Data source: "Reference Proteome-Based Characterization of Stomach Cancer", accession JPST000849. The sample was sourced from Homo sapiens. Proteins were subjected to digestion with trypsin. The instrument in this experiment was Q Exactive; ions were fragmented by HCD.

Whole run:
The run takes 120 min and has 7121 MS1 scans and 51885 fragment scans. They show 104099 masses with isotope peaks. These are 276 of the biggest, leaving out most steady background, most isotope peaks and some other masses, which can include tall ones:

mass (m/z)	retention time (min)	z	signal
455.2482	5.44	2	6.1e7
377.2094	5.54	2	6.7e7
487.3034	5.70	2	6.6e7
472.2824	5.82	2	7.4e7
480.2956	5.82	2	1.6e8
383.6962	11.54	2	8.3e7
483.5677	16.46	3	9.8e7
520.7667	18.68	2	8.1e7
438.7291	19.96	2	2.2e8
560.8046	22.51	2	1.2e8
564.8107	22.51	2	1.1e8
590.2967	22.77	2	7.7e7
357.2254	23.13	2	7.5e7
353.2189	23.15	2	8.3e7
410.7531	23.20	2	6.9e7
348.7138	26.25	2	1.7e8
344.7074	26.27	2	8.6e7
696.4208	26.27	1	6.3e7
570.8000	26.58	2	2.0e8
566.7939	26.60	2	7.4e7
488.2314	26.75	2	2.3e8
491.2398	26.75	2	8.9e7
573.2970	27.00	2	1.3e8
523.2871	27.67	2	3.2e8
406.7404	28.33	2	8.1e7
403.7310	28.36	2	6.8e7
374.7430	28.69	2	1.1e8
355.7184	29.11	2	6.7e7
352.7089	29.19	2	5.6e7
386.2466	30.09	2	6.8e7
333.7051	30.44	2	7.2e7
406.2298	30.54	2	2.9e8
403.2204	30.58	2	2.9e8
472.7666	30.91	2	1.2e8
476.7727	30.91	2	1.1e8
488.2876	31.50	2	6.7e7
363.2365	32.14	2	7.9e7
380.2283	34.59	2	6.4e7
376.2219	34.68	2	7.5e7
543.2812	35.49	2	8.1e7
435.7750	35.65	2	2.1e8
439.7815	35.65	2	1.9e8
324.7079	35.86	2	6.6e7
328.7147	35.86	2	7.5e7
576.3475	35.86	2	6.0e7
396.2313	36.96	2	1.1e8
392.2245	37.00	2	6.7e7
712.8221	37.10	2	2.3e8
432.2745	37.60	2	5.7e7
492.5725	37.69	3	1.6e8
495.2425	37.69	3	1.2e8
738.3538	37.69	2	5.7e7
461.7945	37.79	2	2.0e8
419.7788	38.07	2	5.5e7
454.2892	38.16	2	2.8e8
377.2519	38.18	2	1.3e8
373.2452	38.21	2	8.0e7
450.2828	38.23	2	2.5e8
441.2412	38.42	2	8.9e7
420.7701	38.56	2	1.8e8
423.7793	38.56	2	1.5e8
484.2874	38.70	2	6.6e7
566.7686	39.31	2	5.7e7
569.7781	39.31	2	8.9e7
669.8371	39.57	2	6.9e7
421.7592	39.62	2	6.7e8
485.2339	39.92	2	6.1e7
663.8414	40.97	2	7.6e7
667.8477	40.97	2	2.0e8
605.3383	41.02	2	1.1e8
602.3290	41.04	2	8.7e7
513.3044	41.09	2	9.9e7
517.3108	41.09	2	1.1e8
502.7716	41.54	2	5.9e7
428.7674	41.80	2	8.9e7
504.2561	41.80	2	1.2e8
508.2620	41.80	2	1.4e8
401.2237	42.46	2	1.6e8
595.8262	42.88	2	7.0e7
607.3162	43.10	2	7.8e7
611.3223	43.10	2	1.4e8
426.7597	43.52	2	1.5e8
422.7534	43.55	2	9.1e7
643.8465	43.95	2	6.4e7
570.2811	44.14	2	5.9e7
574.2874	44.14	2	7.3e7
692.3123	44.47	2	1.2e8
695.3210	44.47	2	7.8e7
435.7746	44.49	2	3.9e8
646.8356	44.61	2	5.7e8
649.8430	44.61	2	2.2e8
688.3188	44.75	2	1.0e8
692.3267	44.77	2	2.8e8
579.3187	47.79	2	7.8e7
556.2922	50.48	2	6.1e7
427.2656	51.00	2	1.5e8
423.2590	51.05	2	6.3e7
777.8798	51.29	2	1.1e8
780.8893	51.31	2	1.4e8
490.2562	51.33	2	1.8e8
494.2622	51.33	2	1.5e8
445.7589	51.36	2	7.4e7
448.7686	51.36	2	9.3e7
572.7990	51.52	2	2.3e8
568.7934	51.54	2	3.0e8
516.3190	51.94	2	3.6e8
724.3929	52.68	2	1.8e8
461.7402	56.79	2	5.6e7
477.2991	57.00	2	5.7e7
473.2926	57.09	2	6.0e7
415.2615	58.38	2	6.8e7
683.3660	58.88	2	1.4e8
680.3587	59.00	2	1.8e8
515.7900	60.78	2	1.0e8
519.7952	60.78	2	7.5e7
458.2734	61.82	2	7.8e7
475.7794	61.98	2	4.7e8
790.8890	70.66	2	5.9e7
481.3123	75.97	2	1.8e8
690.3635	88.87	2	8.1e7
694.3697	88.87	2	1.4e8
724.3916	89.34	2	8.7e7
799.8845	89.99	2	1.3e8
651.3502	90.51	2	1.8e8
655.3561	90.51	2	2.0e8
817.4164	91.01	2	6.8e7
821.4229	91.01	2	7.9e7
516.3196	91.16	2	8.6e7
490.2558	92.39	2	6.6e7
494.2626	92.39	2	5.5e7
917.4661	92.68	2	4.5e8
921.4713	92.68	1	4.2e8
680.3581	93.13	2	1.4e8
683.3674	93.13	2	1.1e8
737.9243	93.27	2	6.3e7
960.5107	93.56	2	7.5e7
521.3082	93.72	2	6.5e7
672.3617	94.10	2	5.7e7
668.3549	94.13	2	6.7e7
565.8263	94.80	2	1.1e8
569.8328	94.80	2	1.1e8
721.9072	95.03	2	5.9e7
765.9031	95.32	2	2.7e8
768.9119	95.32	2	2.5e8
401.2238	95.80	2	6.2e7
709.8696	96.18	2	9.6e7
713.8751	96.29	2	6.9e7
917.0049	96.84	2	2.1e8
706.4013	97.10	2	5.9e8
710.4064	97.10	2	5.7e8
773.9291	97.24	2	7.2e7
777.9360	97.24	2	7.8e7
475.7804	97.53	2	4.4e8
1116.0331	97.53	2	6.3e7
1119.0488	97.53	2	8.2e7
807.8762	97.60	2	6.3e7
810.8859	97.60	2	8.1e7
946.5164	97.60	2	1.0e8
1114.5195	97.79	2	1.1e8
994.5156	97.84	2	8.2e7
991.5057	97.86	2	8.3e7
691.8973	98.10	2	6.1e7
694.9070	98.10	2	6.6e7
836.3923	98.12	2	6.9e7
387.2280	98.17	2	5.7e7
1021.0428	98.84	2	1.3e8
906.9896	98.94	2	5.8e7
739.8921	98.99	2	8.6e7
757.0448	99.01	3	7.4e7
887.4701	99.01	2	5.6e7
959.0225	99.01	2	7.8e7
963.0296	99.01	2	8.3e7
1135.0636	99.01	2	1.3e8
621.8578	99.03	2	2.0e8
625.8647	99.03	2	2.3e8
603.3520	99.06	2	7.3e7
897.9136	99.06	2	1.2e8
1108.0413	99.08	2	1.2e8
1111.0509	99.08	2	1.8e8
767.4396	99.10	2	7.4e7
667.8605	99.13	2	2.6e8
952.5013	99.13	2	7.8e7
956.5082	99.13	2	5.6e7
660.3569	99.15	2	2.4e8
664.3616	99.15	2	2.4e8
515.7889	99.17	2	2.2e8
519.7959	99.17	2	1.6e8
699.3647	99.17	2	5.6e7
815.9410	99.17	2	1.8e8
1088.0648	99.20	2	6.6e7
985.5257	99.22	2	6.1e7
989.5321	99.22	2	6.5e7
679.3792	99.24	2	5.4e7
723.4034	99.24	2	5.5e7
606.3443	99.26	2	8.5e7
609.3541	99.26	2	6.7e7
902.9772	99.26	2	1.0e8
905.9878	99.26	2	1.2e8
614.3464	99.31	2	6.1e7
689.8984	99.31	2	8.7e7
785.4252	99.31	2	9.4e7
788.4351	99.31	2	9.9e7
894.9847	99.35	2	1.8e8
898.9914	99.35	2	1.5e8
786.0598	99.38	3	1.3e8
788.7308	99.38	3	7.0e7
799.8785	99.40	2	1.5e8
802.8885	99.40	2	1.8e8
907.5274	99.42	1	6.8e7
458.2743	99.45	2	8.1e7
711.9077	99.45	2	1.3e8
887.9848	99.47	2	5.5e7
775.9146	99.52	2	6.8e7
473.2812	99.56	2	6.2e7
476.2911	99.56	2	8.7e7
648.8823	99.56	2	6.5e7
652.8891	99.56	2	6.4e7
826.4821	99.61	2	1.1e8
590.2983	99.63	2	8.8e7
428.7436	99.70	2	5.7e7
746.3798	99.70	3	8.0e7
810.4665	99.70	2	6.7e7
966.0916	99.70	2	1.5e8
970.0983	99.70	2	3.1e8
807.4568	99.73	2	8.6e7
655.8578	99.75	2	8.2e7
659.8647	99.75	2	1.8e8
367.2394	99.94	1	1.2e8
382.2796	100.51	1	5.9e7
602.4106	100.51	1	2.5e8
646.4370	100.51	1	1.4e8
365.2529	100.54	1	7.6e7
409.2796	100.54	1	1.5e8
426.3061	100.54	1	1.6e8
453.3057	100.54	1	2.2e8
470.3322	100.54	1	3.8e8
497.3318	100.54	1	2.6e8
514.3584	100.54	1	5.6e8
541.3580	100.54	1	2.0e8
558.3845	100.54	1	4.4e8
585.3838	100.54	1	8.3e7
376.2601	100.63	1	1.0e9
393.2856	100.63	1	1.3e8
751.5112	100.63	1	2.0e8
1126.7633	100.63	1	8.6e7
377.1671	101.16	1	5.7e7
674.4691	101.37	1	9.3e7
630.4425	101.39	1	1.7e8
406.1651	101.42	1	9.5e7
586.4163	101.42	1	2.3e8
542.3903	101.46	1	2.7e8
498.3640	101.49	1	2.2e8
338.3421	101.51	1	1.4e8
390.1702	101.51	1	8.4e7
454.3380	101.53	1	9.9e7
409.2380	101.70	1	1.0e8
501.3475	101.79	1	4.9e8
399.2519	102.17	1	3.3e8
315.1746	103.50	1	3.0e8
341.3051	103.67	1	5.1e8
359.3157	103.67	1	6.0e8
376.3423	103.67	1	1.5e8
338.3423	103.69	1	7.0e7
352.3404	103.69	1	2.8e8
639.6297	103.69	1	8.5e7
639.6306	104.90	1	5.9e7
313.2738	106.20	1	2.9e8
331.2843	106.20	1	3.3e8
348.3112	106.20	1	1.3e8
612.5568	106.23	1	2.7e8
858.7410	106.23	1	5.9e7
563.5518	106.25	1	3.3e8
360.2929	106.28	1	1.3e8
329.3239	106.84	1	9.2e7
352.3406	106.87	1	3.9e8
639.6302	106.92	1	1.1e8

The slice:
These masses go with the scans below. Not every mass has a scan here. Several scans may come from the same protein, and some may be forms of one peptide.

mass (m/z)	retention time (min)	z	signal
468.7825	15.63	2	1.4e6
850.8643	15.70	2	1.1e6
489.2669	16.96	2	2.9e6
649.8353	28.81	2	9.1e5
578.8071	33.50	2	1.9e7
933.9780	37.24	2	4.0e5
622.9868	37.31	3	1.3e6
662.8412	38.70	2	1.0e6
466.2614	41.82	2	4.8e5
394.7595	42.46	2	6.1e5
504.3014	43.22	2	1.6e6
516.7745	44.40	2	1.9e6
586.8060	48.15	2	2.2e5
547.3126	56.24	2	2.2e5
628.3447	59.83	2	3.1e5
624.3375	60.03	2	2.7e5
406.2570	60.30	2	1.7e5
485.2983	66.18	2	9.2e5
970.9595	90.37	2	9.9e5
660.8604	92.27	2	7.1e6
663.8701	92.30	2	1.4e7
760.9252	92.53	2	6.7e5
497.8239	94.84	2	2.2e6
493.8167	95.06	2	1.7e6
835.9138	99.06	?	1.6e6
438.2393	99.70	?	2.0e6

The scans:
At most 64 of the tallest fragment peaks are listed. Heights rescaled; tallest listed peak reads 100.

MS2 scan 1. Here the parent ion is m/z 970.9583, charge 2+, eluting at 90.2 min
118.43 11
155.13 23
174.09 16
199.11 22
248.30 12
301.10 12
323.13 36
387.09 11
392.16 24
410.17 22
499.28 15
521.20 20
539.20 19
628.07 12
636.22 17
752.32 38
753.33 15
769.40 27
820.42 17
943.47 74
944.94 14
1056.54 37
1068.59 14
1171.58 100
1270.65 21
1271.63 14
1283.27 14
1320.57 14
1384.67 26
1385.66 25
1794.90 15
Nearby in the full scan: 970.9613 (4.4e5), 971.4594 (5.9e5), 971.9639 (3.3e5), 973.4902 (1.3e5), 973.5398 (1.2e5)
Interpretation: EPNSENVDISSGGGVTGWK[Label:13C(6)15N(2)]
Assignment confidence: highly likely, 90%
Source protein: Ras-related protein Rab-10 (RAB10, P61026)
Matched peaks: 155.13 y1, 199.11 a2, 323.13 b3-H2O, 410.17 b4-H2O, 499.28 y4, 539.20 b5-H2O, 752.32 b7-H2O, 769.40 y8, 943.47 y10, 1056.54 y11, 1171.58 y12, 1270.65 y13, 1384.67 y14

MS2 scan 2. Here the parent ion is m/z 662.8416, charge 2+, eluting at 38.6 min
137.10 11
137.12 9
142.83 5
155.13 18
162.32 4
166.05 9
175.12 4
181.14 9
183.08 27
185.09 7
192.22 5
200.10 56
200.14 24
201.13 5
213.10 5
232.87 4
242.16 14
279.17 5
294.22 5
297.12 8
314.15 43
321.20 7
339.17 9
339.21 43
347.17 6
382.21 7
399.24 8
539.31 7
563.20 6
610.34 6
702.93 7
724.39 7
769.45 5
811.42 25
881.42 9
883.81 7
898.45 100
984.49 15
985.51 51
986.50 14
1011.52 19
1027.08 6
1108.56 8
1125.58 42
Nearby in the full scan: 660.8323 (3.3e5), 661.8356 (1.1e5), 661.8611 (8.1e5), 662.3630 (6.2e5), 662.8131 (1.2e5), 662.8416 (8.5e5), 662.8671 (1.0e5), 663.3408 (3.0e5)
Interpretation: AQNISSNANMLR[Label:13C(6)]
Assignment confidence: almost certain, 99%
Source protein: Cytoskeleton-associated protein 5 (CKAP5, Q14008)
Matched peaks: 181.14 y1, 183.08 b2-NH3, 200.10 b2, 294.22 y2, 297.12 b3-NH3, 314.15 b3, 539.31 y4, 610.34 y5, 724.39 y6, 811.42 y7, 881.42 y8-NH3, 898.45 y8, 1011.52 y9, 1108.56 y10-NH3, 1125.58 y10

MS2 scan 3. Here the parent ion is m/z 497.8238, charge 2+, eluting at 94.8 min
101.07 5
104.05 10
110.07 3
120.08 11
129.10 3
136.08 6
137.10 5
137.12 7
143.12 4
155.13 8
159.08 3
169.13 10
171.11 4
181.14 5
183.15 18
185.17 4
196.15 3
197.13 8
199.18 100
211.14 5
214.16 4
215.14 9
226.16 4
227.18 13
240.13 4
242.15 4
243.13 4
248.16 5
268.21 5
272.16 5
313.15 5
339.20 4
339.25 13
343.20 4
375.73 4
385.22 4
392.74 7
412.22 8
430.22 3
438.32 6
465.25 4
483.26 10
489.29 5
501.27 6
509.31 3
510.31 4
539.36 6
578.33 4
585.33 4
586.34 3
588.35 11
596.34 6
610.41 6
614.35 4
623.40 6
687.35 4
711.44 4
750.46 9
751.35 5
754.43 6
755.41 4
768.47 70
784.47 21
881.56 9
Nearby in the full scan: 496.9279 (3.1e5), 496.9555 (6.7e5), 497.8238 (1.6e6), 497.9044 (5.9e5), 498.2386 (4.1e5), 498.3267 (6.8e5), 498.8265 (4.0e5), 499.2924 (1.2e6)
Interpretation: LIGTATVALK[Label:13C(6)15N(2)]
Assignment confidence: almost certain, 99%
Source protein: Myoferlin (MYOF, Q9NZM1)
Matched peaks: 137.12 y1-H2O, 143.12 internal IG-CO, 155.13 y1, 159.08 internal GT, 171.11 internal IG, 199.18 a2, 227.18 b2, 268.21 y2, 272.16 internal IGT, 339.25 y3, 343.20 internal IGTA, 375.73 y8-H2O(2+), 438.32 y4, 539.36 y5, 610.41 y6, 711.44 y7, 750.46 y8-H2O, 768.47 y8, 881.56 y9

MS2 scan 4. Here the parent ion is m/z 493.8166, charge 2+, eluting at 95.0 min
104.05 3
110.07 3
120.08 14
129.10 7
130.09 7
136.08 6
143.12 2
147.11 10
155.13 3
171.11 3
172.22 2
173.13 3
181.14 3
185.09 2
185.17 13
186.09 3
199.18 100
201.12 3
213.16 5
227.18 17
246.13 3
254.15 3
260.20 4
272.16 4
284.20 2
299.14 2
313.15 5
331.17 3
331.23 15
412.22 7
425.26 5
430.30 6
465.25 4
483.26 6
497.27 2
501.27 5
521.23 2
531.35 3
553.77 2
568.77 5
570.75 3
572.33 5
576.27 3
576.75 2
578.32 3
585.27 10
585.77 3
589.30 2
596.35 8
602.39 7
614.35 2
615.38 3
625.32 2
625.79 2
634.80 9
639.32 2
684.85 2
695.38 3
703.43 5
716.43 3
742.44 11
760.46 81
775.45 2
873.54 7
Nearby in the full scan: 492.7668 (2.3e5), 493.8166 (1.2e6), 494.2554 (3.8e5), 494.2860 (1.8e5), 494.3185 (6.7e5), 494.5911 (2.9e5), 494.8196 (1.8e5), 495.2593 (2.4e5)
Against scan 3, the neutral mass is about 8.01 Da lighter. Shared peaks include that scan's b2. Moved by the same mass: scan 3's y1 to 147.11, y2 to 260.20, y3 to 331.23, y4 to 430.30, y5 to 531.35.
Interpretation: LIGTATVALK
Assignment confidence: almost certain, 99%
Source protein: Myoferlin (MYOF, Q9NZM1)
Matched peaks: 129.10 y1-H2O, 130.09 y1-NH3, 143.12 internal IG-CO, 147.11 y1, 171.11 internal IG, 173.13 internal TV-CO, 199.18 a2, 201.12 internal TV, 227.18 b2, 254.15 internal IGT-H2O, 260.20 y2, 272.16 internal IGT, 284.20 b3, 331.23 y3, 430.30 y4, 531.35 y5, 602.39 y6, 703.43 y7, 742.44 y8-H2O, 760.46 y8, 873.54 y9

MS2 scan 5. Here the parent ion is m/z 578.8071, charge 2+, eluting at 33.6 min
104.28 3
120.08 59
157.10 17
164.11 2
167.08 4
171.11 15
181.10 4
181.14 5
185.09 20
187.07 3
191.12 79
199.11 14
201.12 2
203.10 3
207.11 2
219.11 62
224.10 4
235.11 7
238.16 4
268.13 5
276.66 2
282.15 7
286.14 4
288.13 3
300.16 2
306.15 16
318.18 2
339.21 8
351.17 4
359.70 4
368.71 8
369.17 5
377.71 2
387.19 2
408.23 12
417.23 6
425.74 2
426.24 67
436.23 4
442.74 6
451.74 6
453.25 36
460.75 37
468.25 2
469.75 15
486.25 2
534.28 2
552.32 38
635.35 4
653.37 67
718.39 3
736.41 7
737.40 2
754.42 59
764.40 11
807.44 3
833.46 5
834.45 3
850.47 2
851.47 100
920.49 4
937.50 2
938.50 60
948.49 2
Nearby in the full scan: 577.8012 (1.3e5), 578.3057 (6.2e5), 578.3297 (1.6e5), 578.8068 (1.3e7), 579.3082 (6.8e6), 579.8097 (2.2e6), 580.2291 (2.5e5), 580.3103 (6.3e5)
Interpretation: AFSPTTVNTGR[Label:13C(6)]
Assignment confidence: almost certain, 99%
Source protein: Protein transport protein Sec61 subunit alpha isoform 1 (SEC61A1, P61619)
Matched peaks: 120.08 imm. F, 157.10 internal SP-CO, 164.11 y1-NH3, 167.08 internal SP-H2O, 171.11 internal PT-CO, 181.10 internal PT-H2O, 181.14 y1, 185.09 internal SP, 191.12 a2, 199.11 internal PT, 201.12 internal TV, 203.10 internal TT, 207.11 internal FS-CO, 219.11 b2, 235.11 internal FS, 238.16 y2, 268.13 internal SPT-H2O, 276.66 y5(2+), 282.15 internal PTT-H2O, 286.14 internal SPT, 288.13 b3-H2O, 300.16 internal PTT, 306.15 b3, 318.18 y6-H2O(2+), 339.21 y3, 368.71 y7-H2O(2+), 377.71 y7(2+), 387.19 internal SPTT, 417.23 y8-H2O(2+), 426.24 y8(2+), 436.23 y4-NH3, 453.25 y4, 460.75 y9-H2O(2+), 469.75 y9(2+), 534.28 y10-H2O(2+), 552.32 y5, 635.35 y6-H2O, 653.37 y6, 736.41 y7-H2O, 737.40 y7-NH3, 754.42 y7, 833.46 y8-H2O, 834.45 y8-NH3, 851.47 y8, 920.49 y9-H2O, 938.50 y9

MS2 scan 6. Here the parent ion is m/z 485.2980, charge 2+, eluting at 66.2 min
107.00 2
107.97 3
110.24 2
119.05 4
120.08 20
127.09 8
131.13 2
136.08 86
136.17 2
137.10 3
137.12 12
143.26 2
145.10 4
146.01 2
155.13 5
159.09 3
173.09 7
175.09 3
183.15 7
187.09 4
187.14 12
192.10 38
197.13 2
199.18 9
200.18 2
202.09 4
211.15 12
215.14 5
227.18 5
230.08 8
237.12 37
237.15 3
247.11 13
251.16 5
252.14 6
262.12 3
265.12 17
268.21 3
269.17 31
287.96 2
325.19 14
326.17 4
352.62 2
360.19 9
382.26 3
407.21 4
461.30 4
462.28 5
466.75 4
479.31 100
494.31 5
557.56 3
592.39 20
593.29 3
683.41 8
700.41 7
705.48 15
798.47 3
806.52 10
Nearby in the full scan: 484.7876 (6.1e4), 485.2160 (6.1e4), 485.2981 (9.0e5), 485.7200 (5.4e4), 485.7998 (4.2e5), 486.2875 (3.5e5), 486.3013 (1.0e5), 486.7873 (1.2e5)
Interpretation: YTIIPLNK[Label:13C(6)15N(2)]
Assignment confidence: almost certain, 99%
Source protein: Structural maintenance of chromosomes protein 2 (SMC2, O95347)
Matched peaks: 136.08 imm. Y, 137.12 y1-H2O, 155.13 y1, 183.15 internal IP-CO, 187.14 internal TI-CO, 199.18 internal II-CO, 211.15 internal IP, 215.14 internal TI, 227.18 internal II, 237.12 a2, 247.11 b2-H2O, 251.16 y2-H2O, 252.14 y2-NH3, 265.12 b2, 269.17 y2, 325.19 internal PLN, 360.19 b3-H2O, 382.26 y3, 461.30 y4-H2O, 462.28 y4-NH3, 479.31 y4, 592.39 y5, 683.41 b6-H2O, 705.48 y6, 806.52 y7

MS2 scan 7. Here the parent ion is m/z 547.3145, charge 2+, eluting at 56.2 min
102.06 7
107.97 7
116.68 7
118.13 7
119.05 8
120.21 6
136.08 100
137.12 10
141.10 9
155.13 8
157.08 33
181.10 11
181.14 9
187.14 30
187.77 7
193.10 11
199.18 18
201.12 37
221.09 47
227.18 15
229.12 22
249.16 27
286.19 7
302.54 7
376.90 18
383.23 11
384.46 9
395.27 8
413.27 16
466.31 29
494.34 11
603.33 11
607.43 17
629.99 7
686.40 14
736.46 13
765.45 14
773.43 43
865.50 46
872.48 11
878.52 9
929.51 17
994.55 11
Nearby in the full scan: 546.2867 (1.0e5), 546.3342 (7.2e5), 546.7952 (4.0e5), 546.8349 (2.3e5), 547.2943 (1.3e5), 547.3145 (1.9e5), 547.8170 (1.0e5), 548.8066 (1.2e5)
Interpretation: VEEEIVTLR[Label:13C(6)]
Assignment confidence: almost certain, 99%
Source protein: Isoform 3 of Tumor protein D54 (TPD52L2, O43399-3) (or a close relative)
Matched peaks: 102.06 imm. E, 181.14 y1, 201.12 a2, 229.12 b2, 395.27 y3, 494.34 y4, 607.43 y5, 736.46 y6, 865.50 y7, 994.55 y8

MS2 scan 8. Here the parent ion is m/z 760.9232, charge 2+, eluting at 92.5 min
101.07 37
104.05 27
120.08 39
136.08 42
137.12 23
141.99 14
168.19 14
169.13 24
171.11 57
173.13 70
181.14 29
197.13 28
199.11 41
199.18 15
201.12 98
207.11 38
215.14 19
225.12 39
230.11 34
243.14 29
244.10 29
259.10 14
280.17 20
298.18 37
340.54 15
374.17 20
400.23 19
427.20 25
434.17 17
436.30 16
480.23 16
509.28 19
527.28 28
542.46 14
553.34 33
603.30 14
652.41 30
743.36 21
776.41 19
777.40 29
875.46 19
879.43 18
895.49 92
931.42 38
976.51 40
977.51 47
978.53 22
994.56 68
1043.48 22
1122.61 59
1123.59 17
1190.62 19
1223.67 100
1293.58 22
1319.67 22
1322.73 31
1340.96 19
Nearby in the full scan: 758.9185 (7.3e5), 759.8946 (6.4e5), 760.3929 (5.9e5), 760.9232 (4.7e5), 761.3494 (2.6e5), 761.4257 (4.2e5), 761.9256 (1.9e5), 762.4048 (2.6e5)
Interpretation: TPVTQVNEVTGTLR[Label:13C(6)]
Assignment confidence: almost certain, 99%
Source protein: Large ribosomal subunit protein mL49 (MRPL49, Q13405)
Matched peaks: 101.07 imm. Q, 171.11 a2, 181.14 y1, 199.11 b2, 280.17 b3-H2O, 298.18 b3, 509.28 b5-H2O, 527.28 b5, 553.34 y5, 652.41 y6, 895.49 y8, 994.56 y9, 1122.61 y10, 1223.67 y11, 1322.73 y12

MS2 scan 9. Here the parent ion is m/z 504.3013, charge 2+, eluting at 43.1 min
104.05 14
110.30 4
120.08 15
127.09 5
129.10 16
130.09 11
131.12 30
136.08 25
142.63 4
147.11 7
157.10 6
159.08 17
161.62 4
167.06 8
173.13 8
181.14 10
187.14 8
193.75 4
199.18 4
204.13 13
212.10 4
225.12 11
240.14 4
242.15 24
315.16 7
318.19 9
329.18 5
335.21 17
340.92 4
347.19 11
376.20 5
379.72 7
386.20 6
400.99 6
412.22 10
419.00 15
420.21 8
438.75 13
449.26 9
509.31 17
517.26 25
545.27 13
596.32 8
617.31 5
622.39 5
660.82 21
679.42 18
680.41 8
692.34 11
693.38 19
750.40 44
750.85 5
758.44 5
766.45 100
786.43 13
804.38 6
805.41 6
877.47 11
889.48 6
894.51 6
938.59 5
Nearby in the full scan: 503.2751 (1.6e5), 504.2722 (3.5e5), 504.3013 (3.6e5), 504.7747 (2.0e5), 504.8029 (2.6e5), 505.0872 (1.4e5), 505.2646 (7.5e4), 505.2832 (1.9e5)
Interpretation: IQSGLGALSR[Label:13C(6)]
Assignment confidence: almost certain, 99%
Source protein: Caveolae-associated protein 3 (CAVIN3, Q969G5)
Matched peaks: 181.14 y1, 225.12 b2-NH3, 242.15 b2, 315.16 internal SGLG, 329.18 b3, 386.20 b4, 438.75 y9-H2O(2+), 509.31 y5, 622.39 y6, 679.42 y7, 766.45 y8, 894.51 y9

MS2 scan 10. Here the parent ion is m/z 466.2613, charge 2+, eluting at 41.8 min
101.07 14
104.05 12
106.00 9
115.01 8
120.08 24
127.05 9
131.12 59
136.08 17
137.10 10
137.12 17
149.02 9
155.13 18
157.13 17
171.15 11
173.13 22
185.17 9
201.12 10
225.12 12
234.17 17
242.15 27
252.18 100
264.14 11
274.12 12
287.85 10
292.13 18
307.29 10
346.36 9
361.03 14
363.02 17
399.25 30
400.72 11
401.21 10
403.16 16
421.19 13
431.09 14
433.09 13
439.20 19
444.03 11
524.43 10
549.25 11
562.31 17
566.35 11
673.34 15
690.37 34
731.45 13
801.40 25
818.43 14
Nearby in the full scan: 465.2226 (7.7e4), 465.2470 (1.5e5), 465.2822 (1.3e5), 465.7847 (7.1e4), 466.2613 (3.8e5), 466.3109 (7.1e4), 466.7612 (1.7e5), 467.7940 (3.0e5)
Interpretation: LQQYFPK[Label:13C(6)15N(2)]
Assignment confidence: almost certain, 99%
Source protein: Ubiquitin carboxyl-terminal hydrolase 48 (USP48, Q86UV5)
Matched peaks: 101.07 imm. Q, 120.08 imm. F, 136.08 imm. Y, 137.12 y1-H2O, 155.13 y1, 225.12 b2-NH3, 234.17 y2-H2O, 242.15 b2, 252.18 y2, 292.13 internal QY, 399.25 y3, 401.21 y6-NH3(2+), 439.20 internal QYF, 562.31 y4, 673.34 y5-NH3, 690.37 y5, 801.40 y6-NH3, 818.43 y6

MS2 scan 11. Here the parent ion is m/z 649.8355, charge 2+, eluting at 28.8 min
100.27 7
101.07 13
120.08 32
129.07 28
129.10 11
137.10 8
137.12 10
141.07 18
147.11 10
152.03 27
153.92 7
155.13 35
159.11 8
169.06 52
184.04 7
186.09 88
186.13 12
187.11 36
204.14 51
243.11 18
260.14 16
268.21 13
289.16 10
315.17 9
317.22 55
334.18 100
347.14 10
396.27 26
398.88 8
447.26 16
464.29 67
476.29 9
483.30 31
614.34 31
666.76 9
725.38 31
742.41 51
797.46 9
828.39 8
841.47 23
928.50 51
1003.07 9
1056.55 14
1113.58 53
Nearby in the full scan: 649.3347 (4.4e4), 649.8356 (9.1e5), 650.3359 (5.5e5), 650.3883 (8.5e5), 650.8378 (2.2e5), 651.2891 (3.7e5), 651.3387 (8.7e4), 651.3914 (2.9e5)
Interpretation: GQGQSVQMSGAIK[Label:13C(6)15N(2)]
Assignment confidence: almost certain, 99%
Source protein: TBC1 domain family member 5 (TBC1D5, Q92609)
Matched peaks: 101.07 imm. Q, 129.07 internal GA, 137.12 y1-H2O, 155.13 y1, 159.11 internal SV-CO, 169.06 b2-NH3, 186.09 b2, 187.11 internal SV, 243.11 b3, 268.21 y2, 315.17 internal QSV, 396.27 y4, 483.30 y5, 614.34 y6, 725.38 y7-NH3, 742.41 y7, 841.47 y8, 928.50 y9, 1113.58 y11

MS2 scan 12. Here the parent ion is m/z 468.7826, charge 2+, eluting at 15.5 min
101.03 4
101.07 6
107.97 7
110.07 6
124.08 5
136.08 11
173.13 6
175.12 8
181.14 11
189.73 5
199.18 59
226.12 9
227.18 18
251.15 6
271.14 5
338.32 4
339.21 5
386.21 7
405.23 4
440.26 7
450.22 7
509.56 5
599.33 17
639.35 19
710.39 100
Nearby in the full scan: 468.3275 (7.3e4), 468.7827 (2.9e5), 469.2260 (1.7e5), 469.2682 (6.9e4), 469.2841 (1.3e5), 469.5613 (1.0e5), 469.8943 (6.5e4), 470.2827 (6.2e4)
Interpretation: LIAAQTGTR[Label:13C(6)]
Assignment confidence: almost certain, 99%
Source protein: Ubiquitin-like protein 5 (UBL5, Q9BZL1)
Matched peaks: 101.07 imm. Q, 181.14 y1, 199.18 a2, 227.18 b2, 271.14 internal AAQ, 339.21 y3, 440.26 y4, 639.35 y6, 710.39 y7

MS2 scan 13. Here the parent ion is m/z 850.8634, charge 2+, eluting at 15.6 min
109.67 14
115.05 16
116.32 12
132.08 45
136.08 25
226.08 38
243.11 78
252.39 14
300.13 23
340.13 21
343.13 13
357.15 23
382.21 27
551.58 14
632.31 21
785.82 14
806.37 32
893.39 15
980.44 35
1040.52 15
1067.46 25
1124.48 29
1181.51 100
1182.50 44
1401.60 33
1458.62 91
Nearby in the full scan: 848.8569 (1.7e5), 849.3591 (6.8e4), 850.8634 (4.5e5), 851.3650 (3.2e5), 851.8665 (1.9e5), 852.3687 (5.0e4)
Interpretation: NQGGYGGSSSSSSYGSGR[Label:13C(6)]
Assignment confidence: almost certain, 99%
Source protein: Heterogeneous nuclear ribonucleoprotein A1 (HNRNPA1, P09651) (or a close relative)
Matched peaks: 115.05 internal GG, 136.08 imm. Y, 226.08 b2-NH3, 243.11 b2, 300.13 b3, 340.13 b4-NH3, 357.15 b4, 382.21 y4, 632.31 y6, 806.37 y8, 893.39 y9, 980.44 y10, 1067.46 y11, 1124.48 y12, 1181.51 y13, 1401.60 y15, 1458.62 y16

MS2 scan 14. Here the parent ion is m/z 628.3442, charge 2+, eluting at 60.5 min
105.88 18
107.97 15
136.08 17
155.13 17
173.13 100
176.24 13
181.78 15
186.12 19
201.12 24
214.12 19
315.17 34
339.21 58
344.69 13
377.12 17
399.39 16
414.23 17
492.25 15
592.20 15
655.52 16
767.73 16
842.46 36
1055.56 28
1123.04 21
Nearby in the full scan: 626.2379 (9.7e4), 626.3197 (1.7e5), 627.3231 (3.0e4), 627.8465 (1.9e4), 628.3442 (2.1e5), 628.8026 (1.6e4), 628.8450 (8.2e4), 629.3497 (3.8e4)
Interpretation: TVNVVQFEPSK[Label:13C(6)15N(2)]
Assignment confidence: almost certain, 99%
Source protein: Glycine--tRNA ligase (GARS1, P41250)
Matched peaks: 155.13 y1, 173.13 a2, 186.12 internal VN-CO, 201.12 b2, 214.12 internal VN, 315.17 b3, 339.21 y3, 414.23 b4, 842.46 y7, 1055.56 y9

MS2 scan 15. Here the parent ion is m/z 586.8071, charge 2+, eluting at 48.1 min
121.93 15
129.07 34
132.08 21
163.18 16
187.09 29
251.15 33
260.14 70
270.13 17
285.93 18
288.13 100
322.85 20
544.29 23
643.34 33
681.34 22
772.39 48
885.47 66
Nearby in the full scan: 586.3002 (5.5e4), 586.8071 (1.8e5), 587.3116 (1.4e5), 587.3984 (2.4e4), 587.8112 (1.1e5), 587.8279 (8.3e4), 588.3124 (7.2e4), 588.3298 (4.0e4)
Interpretation: TWIEVSGSSAK[Label:13C(6)15N(2)]
Assignment confidence: highly likely, 90%
Source protein: Protein transport protein Sec61 subunit alpha isoform 1 (SEC61A1, P61619) (or a close relative)
Matched peaks: 260.14 a2, 270.13 b2-H2O, 288.13 b2, 544.29 y6, 643.34 y7, 772.39 y8, 885.47 y9

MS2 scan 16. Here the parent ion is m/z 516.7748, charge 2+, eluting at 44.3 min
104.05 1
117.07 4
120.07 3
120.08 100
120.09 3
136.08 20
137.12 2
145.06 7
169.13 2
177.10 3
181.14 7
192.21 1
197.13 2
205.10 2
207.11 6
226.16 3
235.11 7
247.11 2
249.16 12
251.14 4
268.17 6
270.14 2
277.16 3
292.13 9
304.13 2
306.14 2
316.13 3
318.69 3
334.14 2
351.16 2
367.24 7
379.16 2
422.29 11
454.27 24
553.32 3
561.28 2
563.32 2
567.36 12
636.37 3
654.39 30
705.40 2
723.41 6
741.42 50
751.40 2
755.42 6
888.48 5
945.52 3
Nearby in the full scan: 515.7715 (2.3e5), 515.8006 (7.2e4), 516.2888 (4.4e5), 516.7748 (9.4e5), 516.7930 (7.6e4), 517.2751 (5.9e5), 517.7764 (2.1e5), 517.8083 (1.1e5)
Interpretation: SGFSSISVSR[Label:13C(6)]
Assignment confidence: almost certain, 99%
Source protein: Keratin, type II cytoskeletal 6C (KRT6C, P48668) (or a close relative), a common contaminant
Matched peaks: 117.07 a2, 120.08 imm. F, 145.06 b2, 177.10 internal GF-CO, 181.14 y1, 205.10 internal GF, 207.11 internal FS-CO, 235.11 internal FS, 251.14 y2-NH3, 268.17 y2, 292.13 b3, 318.69 y6-H2O(2+), 367.24 y3, 379.16 b4, 454.27 y4, 567.36 y5, 636.37 y6-H2O, 654.39 y6, 723.41 y7-H2O, 741.42 y7, 945.52 y9

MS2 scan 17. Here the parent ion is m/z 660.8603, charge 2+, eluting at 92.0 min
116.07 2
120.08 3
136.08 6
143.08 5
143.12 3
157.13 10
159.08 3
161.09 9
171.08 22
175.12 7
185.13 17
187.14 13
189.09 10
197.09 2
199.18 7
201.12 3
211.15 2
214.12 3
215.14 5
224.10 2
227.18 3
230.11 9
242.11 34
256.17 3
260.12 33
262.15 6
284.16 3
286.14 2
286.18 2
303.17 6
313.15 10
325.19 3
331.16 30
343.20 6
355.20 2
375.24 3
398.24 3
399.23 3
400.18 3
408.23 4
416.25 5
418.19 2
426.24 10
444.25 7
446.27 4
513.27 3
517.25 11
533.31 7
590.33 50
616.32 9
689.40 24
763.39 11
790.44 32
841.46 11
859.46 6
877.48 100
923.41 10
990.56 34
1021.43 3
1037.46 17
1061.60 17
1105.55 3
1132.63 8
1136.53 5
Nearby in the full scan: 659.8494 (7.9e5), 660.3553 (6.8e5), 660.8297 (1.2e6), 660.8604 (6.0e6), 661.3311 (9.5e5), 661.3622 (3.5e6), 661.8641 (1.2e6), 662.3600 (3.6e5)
Interpretation: TSAALSTVGSAISR
Assignment confidence: almost certain, 99%
Source protein: Isoform 3 of Tumor protein D54 (TPD52L2, O43399-3) (or a close relative)
Matched peaks: 143.08 internal AA, 157.13 internal AL-CO, 159.08 internal SA, 161.09 a2, 171.08 b2-H2O, 175.12 y1, 185.13 internal AL, 189.09 b2, 201.12 internal LS, 230.11 internal SAA, 242.11 b3-H2O, 256.17 internal AAL, 260.12 b3, 262.15 y2, 303.17 a4, 313.15 b4-H2O, 331.16 b4, 343.20 internal SAAL, 375.24 y3, 416.25 a5, 426.24 b5-H2O, 444.25 b5, 446.27 y4, 513.27 b6-H2O, 533.31 y5, 590.33 y6, 689.40 y7, 790.44 y8, 859.46 y9-H2O, 877.48 y9, 990.56 y10, 1061.60 y11, 1132.63 y12

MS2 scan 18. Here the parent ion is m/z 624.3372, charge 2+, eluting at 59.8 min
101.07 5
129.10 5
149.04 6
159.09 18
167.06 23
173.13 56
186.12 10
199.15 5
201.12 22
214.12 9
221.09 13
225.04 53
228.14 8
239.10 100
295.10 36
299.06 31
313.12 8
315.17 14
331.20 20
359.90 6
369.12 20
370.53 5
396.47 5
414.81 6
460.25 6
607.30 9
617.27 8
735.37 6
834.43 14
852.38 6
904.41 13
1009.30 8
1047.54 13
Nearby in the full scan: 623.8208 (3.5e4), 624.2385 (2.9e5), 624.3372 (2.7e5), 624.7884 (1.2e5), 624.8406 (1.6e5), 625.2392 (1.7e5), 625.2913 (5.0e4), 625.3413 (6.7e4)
Against scan 14, the neutral mass is about 8.01 Da lighter. Shared peaks include scan 14's b2 and b3. Shifted by that mass: scan 14's y3 to 331.20, y7 to 834.43, y9 to 1047.54.
Interpretation: TVNVVQFEPSK
Assignment confidence: almost certain, 99%
Source protein: Glycine--tRNA ligase (GARS1, P41250)
Matched peaks: 101.07 imm. Q, 129.10 y1-H2O, 173.13 a2, 201.12 b2, 315.17 b3, 331.20 y3, 460.25 y4, 607.30 y5, 735.37 y6, 834.43 y7, 1047.54 y9

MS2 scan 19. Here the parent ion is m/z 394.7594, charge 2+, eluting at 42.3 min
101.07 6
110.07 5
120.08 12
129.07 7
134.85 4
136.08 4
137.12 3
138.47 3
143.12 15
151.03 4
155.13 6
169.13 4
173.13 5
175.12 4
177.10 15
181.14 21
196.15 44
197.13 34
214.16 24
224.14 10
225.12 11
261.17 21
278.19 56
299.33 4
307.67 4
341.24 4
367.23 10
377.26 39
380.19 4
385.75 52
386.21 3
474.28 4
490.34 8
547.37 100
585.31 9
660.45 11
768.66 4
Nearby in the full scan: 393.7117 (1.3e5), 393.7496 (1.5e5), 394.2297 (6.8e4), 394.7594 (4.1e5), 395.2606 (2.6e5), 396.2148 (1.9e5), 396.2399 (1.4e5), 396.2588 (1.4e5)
Interpretation: QLGLVPR[Label:13C(6)]
Assignment confidence: almost certain, 99%
Source protein: Nuclear pore complex protein Nup98-Nup96 (NUP98, P52948) (or a close relative)
Matched peaks: 101.07 a1, 169.13 internal VP-CO, 181.14 y1, 197.13 internal VP, 214.16 a2, 224.14 b2-H2O, 225.12 b2-NH3, 261.17 y2-NH3, 278.19 y2, 367.23 internal GLVP, 377.26 y3, 385.75 parent-H2O(2+), 490.34 y4, 547.37 y5, 660.45 y6

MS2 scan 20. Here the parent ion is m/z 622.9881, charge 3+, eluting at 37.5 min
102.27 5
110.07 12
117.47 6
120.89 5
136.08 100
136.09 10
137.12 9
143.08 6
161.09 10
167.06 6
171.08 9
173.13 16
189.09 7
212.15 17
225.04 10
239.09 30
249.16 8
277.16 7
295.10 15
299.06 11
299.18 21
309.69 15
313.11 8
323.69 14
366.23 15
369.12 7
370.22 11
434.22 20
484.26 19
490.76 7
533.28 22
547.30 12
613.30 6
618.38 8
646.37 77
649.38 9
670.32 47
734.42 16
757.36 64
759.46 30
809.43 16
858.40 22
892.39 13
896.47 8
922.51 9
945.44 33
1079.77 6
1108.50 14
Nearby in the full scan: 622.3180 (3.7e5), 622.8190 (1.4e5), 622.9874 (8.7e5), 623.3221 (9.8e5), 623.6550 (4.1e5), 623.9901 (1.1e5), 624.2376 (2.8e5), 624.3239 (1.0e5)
Interpretation: IPAHQVLYSTSGENASGK[Label:13C(6)15N(2)]
Assignment confidence: almost certain, 99%
Source protein: Myoferlin (MYOF, Q9NZM1)
Matched peaks: 110.07 imm. H, 136.08 imm. Y, 137.12 y1-H2O, 161.09 internal ST-CO, 171.08 internal ST-H2O, 189.09 internal ST, 212.15 y2, 299.18 y3, 323.69 b6(2+), 370.22 y4, 434.22 internal PAHQ, 484.26 y5, 533.28 internal PAHQV, 547.30 b5, 613.30 y6, 618.38 a6, 646.37 b6, 670.32 y7, 757.36 y8, 759.46 b7, 858.40 y9, 922.51 b8, 945.44 y10, 1108.50 y11

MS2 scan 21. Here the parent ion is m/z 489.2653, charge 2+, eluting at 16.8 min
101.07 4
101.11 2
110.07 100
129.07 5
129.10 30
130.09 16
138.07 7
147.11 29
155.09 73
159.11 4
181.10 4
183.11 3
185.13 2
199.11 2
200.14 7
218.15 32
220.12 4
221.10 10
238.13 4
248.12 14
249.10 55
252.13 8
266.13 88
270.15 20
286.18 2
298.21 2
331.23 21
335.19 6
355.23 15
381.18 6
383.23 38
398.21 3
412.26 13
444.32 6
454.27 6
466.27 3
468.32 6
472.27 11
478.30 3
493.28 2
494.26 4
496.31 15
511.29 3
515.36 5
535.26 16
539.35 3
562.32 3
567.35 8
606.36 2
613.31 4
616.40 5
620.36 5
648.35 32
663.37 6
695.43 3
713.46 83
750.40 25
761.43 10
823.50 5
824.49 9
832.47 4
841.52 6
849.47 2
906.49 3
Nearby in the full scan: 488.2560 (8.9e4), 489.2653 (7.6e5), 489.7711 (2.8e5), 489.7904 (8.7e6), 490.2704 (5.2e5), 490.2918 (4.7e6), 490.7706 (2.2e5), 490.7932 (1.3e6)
Interpretation: AGVSTNISTK
Assignment confidence: highly likely, 90%
Source protein: Nuclear pore complex protein Nup98-Nup96 (NUP98, P52948)
Matched peaks: 101.07 a2, 101.11 imm. K, 129.07 b2, 129.10 y1-H2O, 130.09 y1-NH3, 147.11 y1, 200.14 a3, 335.19 y3, 398.21 b5-H2O, 562.32 y5, 663.37 y6, 750.40 y7, 849.47 y8, 906.49 y9
Looks chimeric with: HQPTAIIAK (2+, m/z 489.79): 218.15 y2, 266.13 b2, 331.23 y3, 444.32 y4, 515.36 y5, 535.26 b5, 616.40 y6, 648.35 b6, 713.46 y7, 761.43 b7, 832.47 b8, 841.52 y8

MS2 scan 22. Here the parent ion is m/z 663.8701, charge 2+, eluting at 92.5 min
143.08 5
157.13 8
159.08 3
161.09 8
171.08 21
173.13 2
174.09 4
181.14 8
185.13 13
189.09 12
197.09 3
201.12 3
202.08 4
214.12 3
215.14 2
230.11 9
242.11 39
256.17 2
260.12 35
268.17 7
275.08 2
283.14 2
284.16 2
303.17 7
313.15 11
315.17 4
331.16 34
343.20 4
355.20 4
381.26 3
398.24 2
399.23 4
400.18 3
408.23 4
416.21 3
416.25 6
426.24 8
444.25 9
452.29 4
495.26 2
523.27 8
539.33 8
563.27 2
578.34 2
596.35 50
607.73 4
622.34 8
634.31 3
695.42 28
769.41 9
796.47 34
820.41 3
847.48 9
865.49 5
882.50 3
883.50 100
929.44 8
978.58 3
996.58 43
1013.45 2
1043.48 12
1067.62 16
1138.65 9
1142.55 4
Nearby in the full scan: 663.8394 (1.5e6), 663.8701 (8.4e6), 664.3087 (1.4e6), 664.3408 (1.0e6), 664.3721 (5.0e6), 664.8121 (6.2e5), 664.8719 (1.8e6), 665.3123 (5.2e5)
Compared with scan 17, this peptide measures about 6.02 Da heavier. The peaks in common include that scan's b2, b3, b4 and b5. Shifted by that mass: that scan's y1 to 181.14, y2 to 268.17, y3 to 381.26, y4 to 452.29, y5 to 539.33.
Interpretation: TSAALSTVGSAISR[Label:13C(6)]
Assignment confidence: almost certain, 99%
Source protein: Isoform 3 of Tumor protein D54 (TPD52L2, O43399-3) (or a close relative)
Matched peaks: 143.08 internal AA, 157.13 internal AL-CO, 159.08 internal SA, 161.09 a2, 171.08 b2-H2O, 173.13 internal LS-CO, 181.14 y1, 185.13 internal AL, 189.09 b2, 201.12 internal LS, 230.11 internal SAA, 242.11 b3-H2O, 256.17 internal AAL, 260.12 b3, 268.17 y2, 303.17 a4, 313.15 b4-H2O, 315.17 internal VGSA, 331.16 b4, 343.20 internal SAAL, 381.26 y3, 416.25 a5, 426.24 b5-H2O, 444.25 b5, 452.29 y4, 539.33 y5, 578.34 y6-H2O, 596.35 y6, 695.42 y7, 796.47 y8, 865.49 y9-H2O, 883.50 y9, 996.58 y10, 1067.62 y11, 1138.65 y12

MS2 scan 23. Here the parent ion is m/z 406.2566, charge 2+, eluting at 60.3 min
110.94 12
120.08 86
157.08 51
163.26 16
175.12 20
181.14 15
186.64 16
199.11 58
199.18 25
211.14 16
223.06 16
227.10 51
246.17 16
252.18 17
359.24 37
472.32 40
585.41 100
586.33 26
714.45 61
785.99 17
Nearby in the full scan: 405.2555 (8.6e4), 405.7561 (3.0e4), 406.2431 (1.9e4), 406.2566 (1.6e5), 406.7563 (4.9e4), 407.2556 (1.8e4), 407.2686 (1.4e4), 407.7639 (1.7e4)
Interpretation: PELLAIR
Assignment confidence: less likely, 30%
Could also be: PELIAIR (less likely, 30%); PELLALR (less likely, 30%); EPILALR (less likely, 5%)
Source protein: Ran-specific GTPase-activating protein (RANBP1, P43487) (or a close relative)
Matched peaks, assuming the first: 175.12 y1, 199.11 a2, 227.10 b2, 359.24 y3, 472.32 y4, 585.41 y5, 714.45 y6

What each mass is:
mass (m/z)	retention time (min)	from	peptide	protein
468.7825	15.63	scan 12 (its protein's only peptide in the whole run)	LIAAQTGTR[Label:13C(6)]	UBL5 (rests on one peptide)
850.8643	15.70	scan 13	NQGGYGGSSSSSSYGSGR[Label:13C(6)]	HNRNPA1 (or a close relative)
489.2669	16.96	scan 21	AGVSTNISTK	NUP98
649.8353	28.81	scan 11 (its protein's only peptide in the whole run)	GQGQSVQMSGAIK[Label:13C(6)15N(2)]	TBC1D5 (rests on one peptide)
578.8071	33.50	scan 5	AFSPTTVNTGR[Label:13C(6)]	SEC61A1
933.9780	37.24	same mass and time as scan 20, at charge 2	IPAHQVLYSTSGENASGK[Label:13C(6)15N(2)]	MYOF
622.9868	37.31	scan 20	IPAHQVLYSTSGENASGK[Label:13C(6)15N(2)]	MYOF
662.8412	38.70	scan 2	AQNISSNANMLR[Label:13C(6)]	CKAP5
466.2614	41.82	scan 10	LQQYFPK[Label:13C(6)15N(2)]	USP48
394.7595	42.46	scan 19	QLGLVPR[Label:13C(6)]	NUP98 (or a close relative)
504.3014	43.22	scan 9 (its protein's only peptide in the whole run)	IQSGLGALSR[Label:13C(6)]	CAVIN3 (rests on one peptide)
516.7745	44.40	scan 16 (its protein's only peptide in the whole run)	SGFSSISVSR[Label:13C(6)]	KRT6C (or a close relative), a contaminant (rests on one peptide)
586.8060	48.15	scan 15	TWIEVSGSSAK[Label:13C(6)15N(2)]	SEC61A1 (or a close relative)
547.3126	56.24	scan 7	VEEEIVTLR[Label:13C(6)]	TPD52L2 (or a close relative)
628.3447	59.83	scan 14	TVNVVQFEPSK[Label:13C(6)15N(2)]	GARS1
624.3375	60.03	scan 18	TVNVVQFEPSK	GARS1
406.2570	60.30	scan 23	PELLAIR (I or L uncertain)	RANBP1 (or a close relative)
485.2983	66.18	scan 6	YTIIPLNK[Label:13C(6)15N(2)]	SMC2
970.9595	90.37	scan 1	EPNSENVDISSGGGVTGWK[Label:13C(6)15N(2)]	RAB10
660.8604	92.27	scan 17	TSAALSTVGSAISR	TPD52L2 (or a close relative)
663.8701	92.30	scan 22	TSAALSTVGSAISR[Label:13C(6)]	TPD52L2 (or a close relative)
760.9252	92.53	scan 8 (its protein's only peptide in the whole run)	TPVTQVNEVTGTLR[Label:13C(6)]	MRPL49 (rests on one peptide)
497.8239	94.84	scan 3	LIGTATVALK[Label:13C(6)15N(2)]	MYOF
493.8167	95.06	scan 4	LIGTATVALK	MYOF
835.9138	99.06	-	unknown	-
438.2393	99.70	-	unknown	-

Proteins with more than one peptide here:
- Scans 3, 4 and 20: 2 peptides of Myoferlin (MYOF, Q9NZM1). These scans cover residues 80-89 and 791-808 of its 2061 residues.
- Scans 5 and 15: 2 peptides of Protein transport protein Sec61 subunit alpha isoform 1 (SEC61A1, P61619). These scans cover residues 195-205 and 378-388 of its 476 residues. 1 of the peptides could also come from a close relative.
- Scans 7, 17 and 22: 2 peptides of Isoform 3 of Tumor protein D54 (TPD52L2, O43399-3). These scans cover residues 56-64 and 120-133 of its 209 residues. Each could also come from a close relative.
- Scans 19 and 21: 2 peptides of Nuclear pore complex protein Nup98-Nup96 (NUP98, P52948). These scans cover residues 176-185 and 1114-1120 of its 1817 residues. 1 of the peptides could also come from a close relative.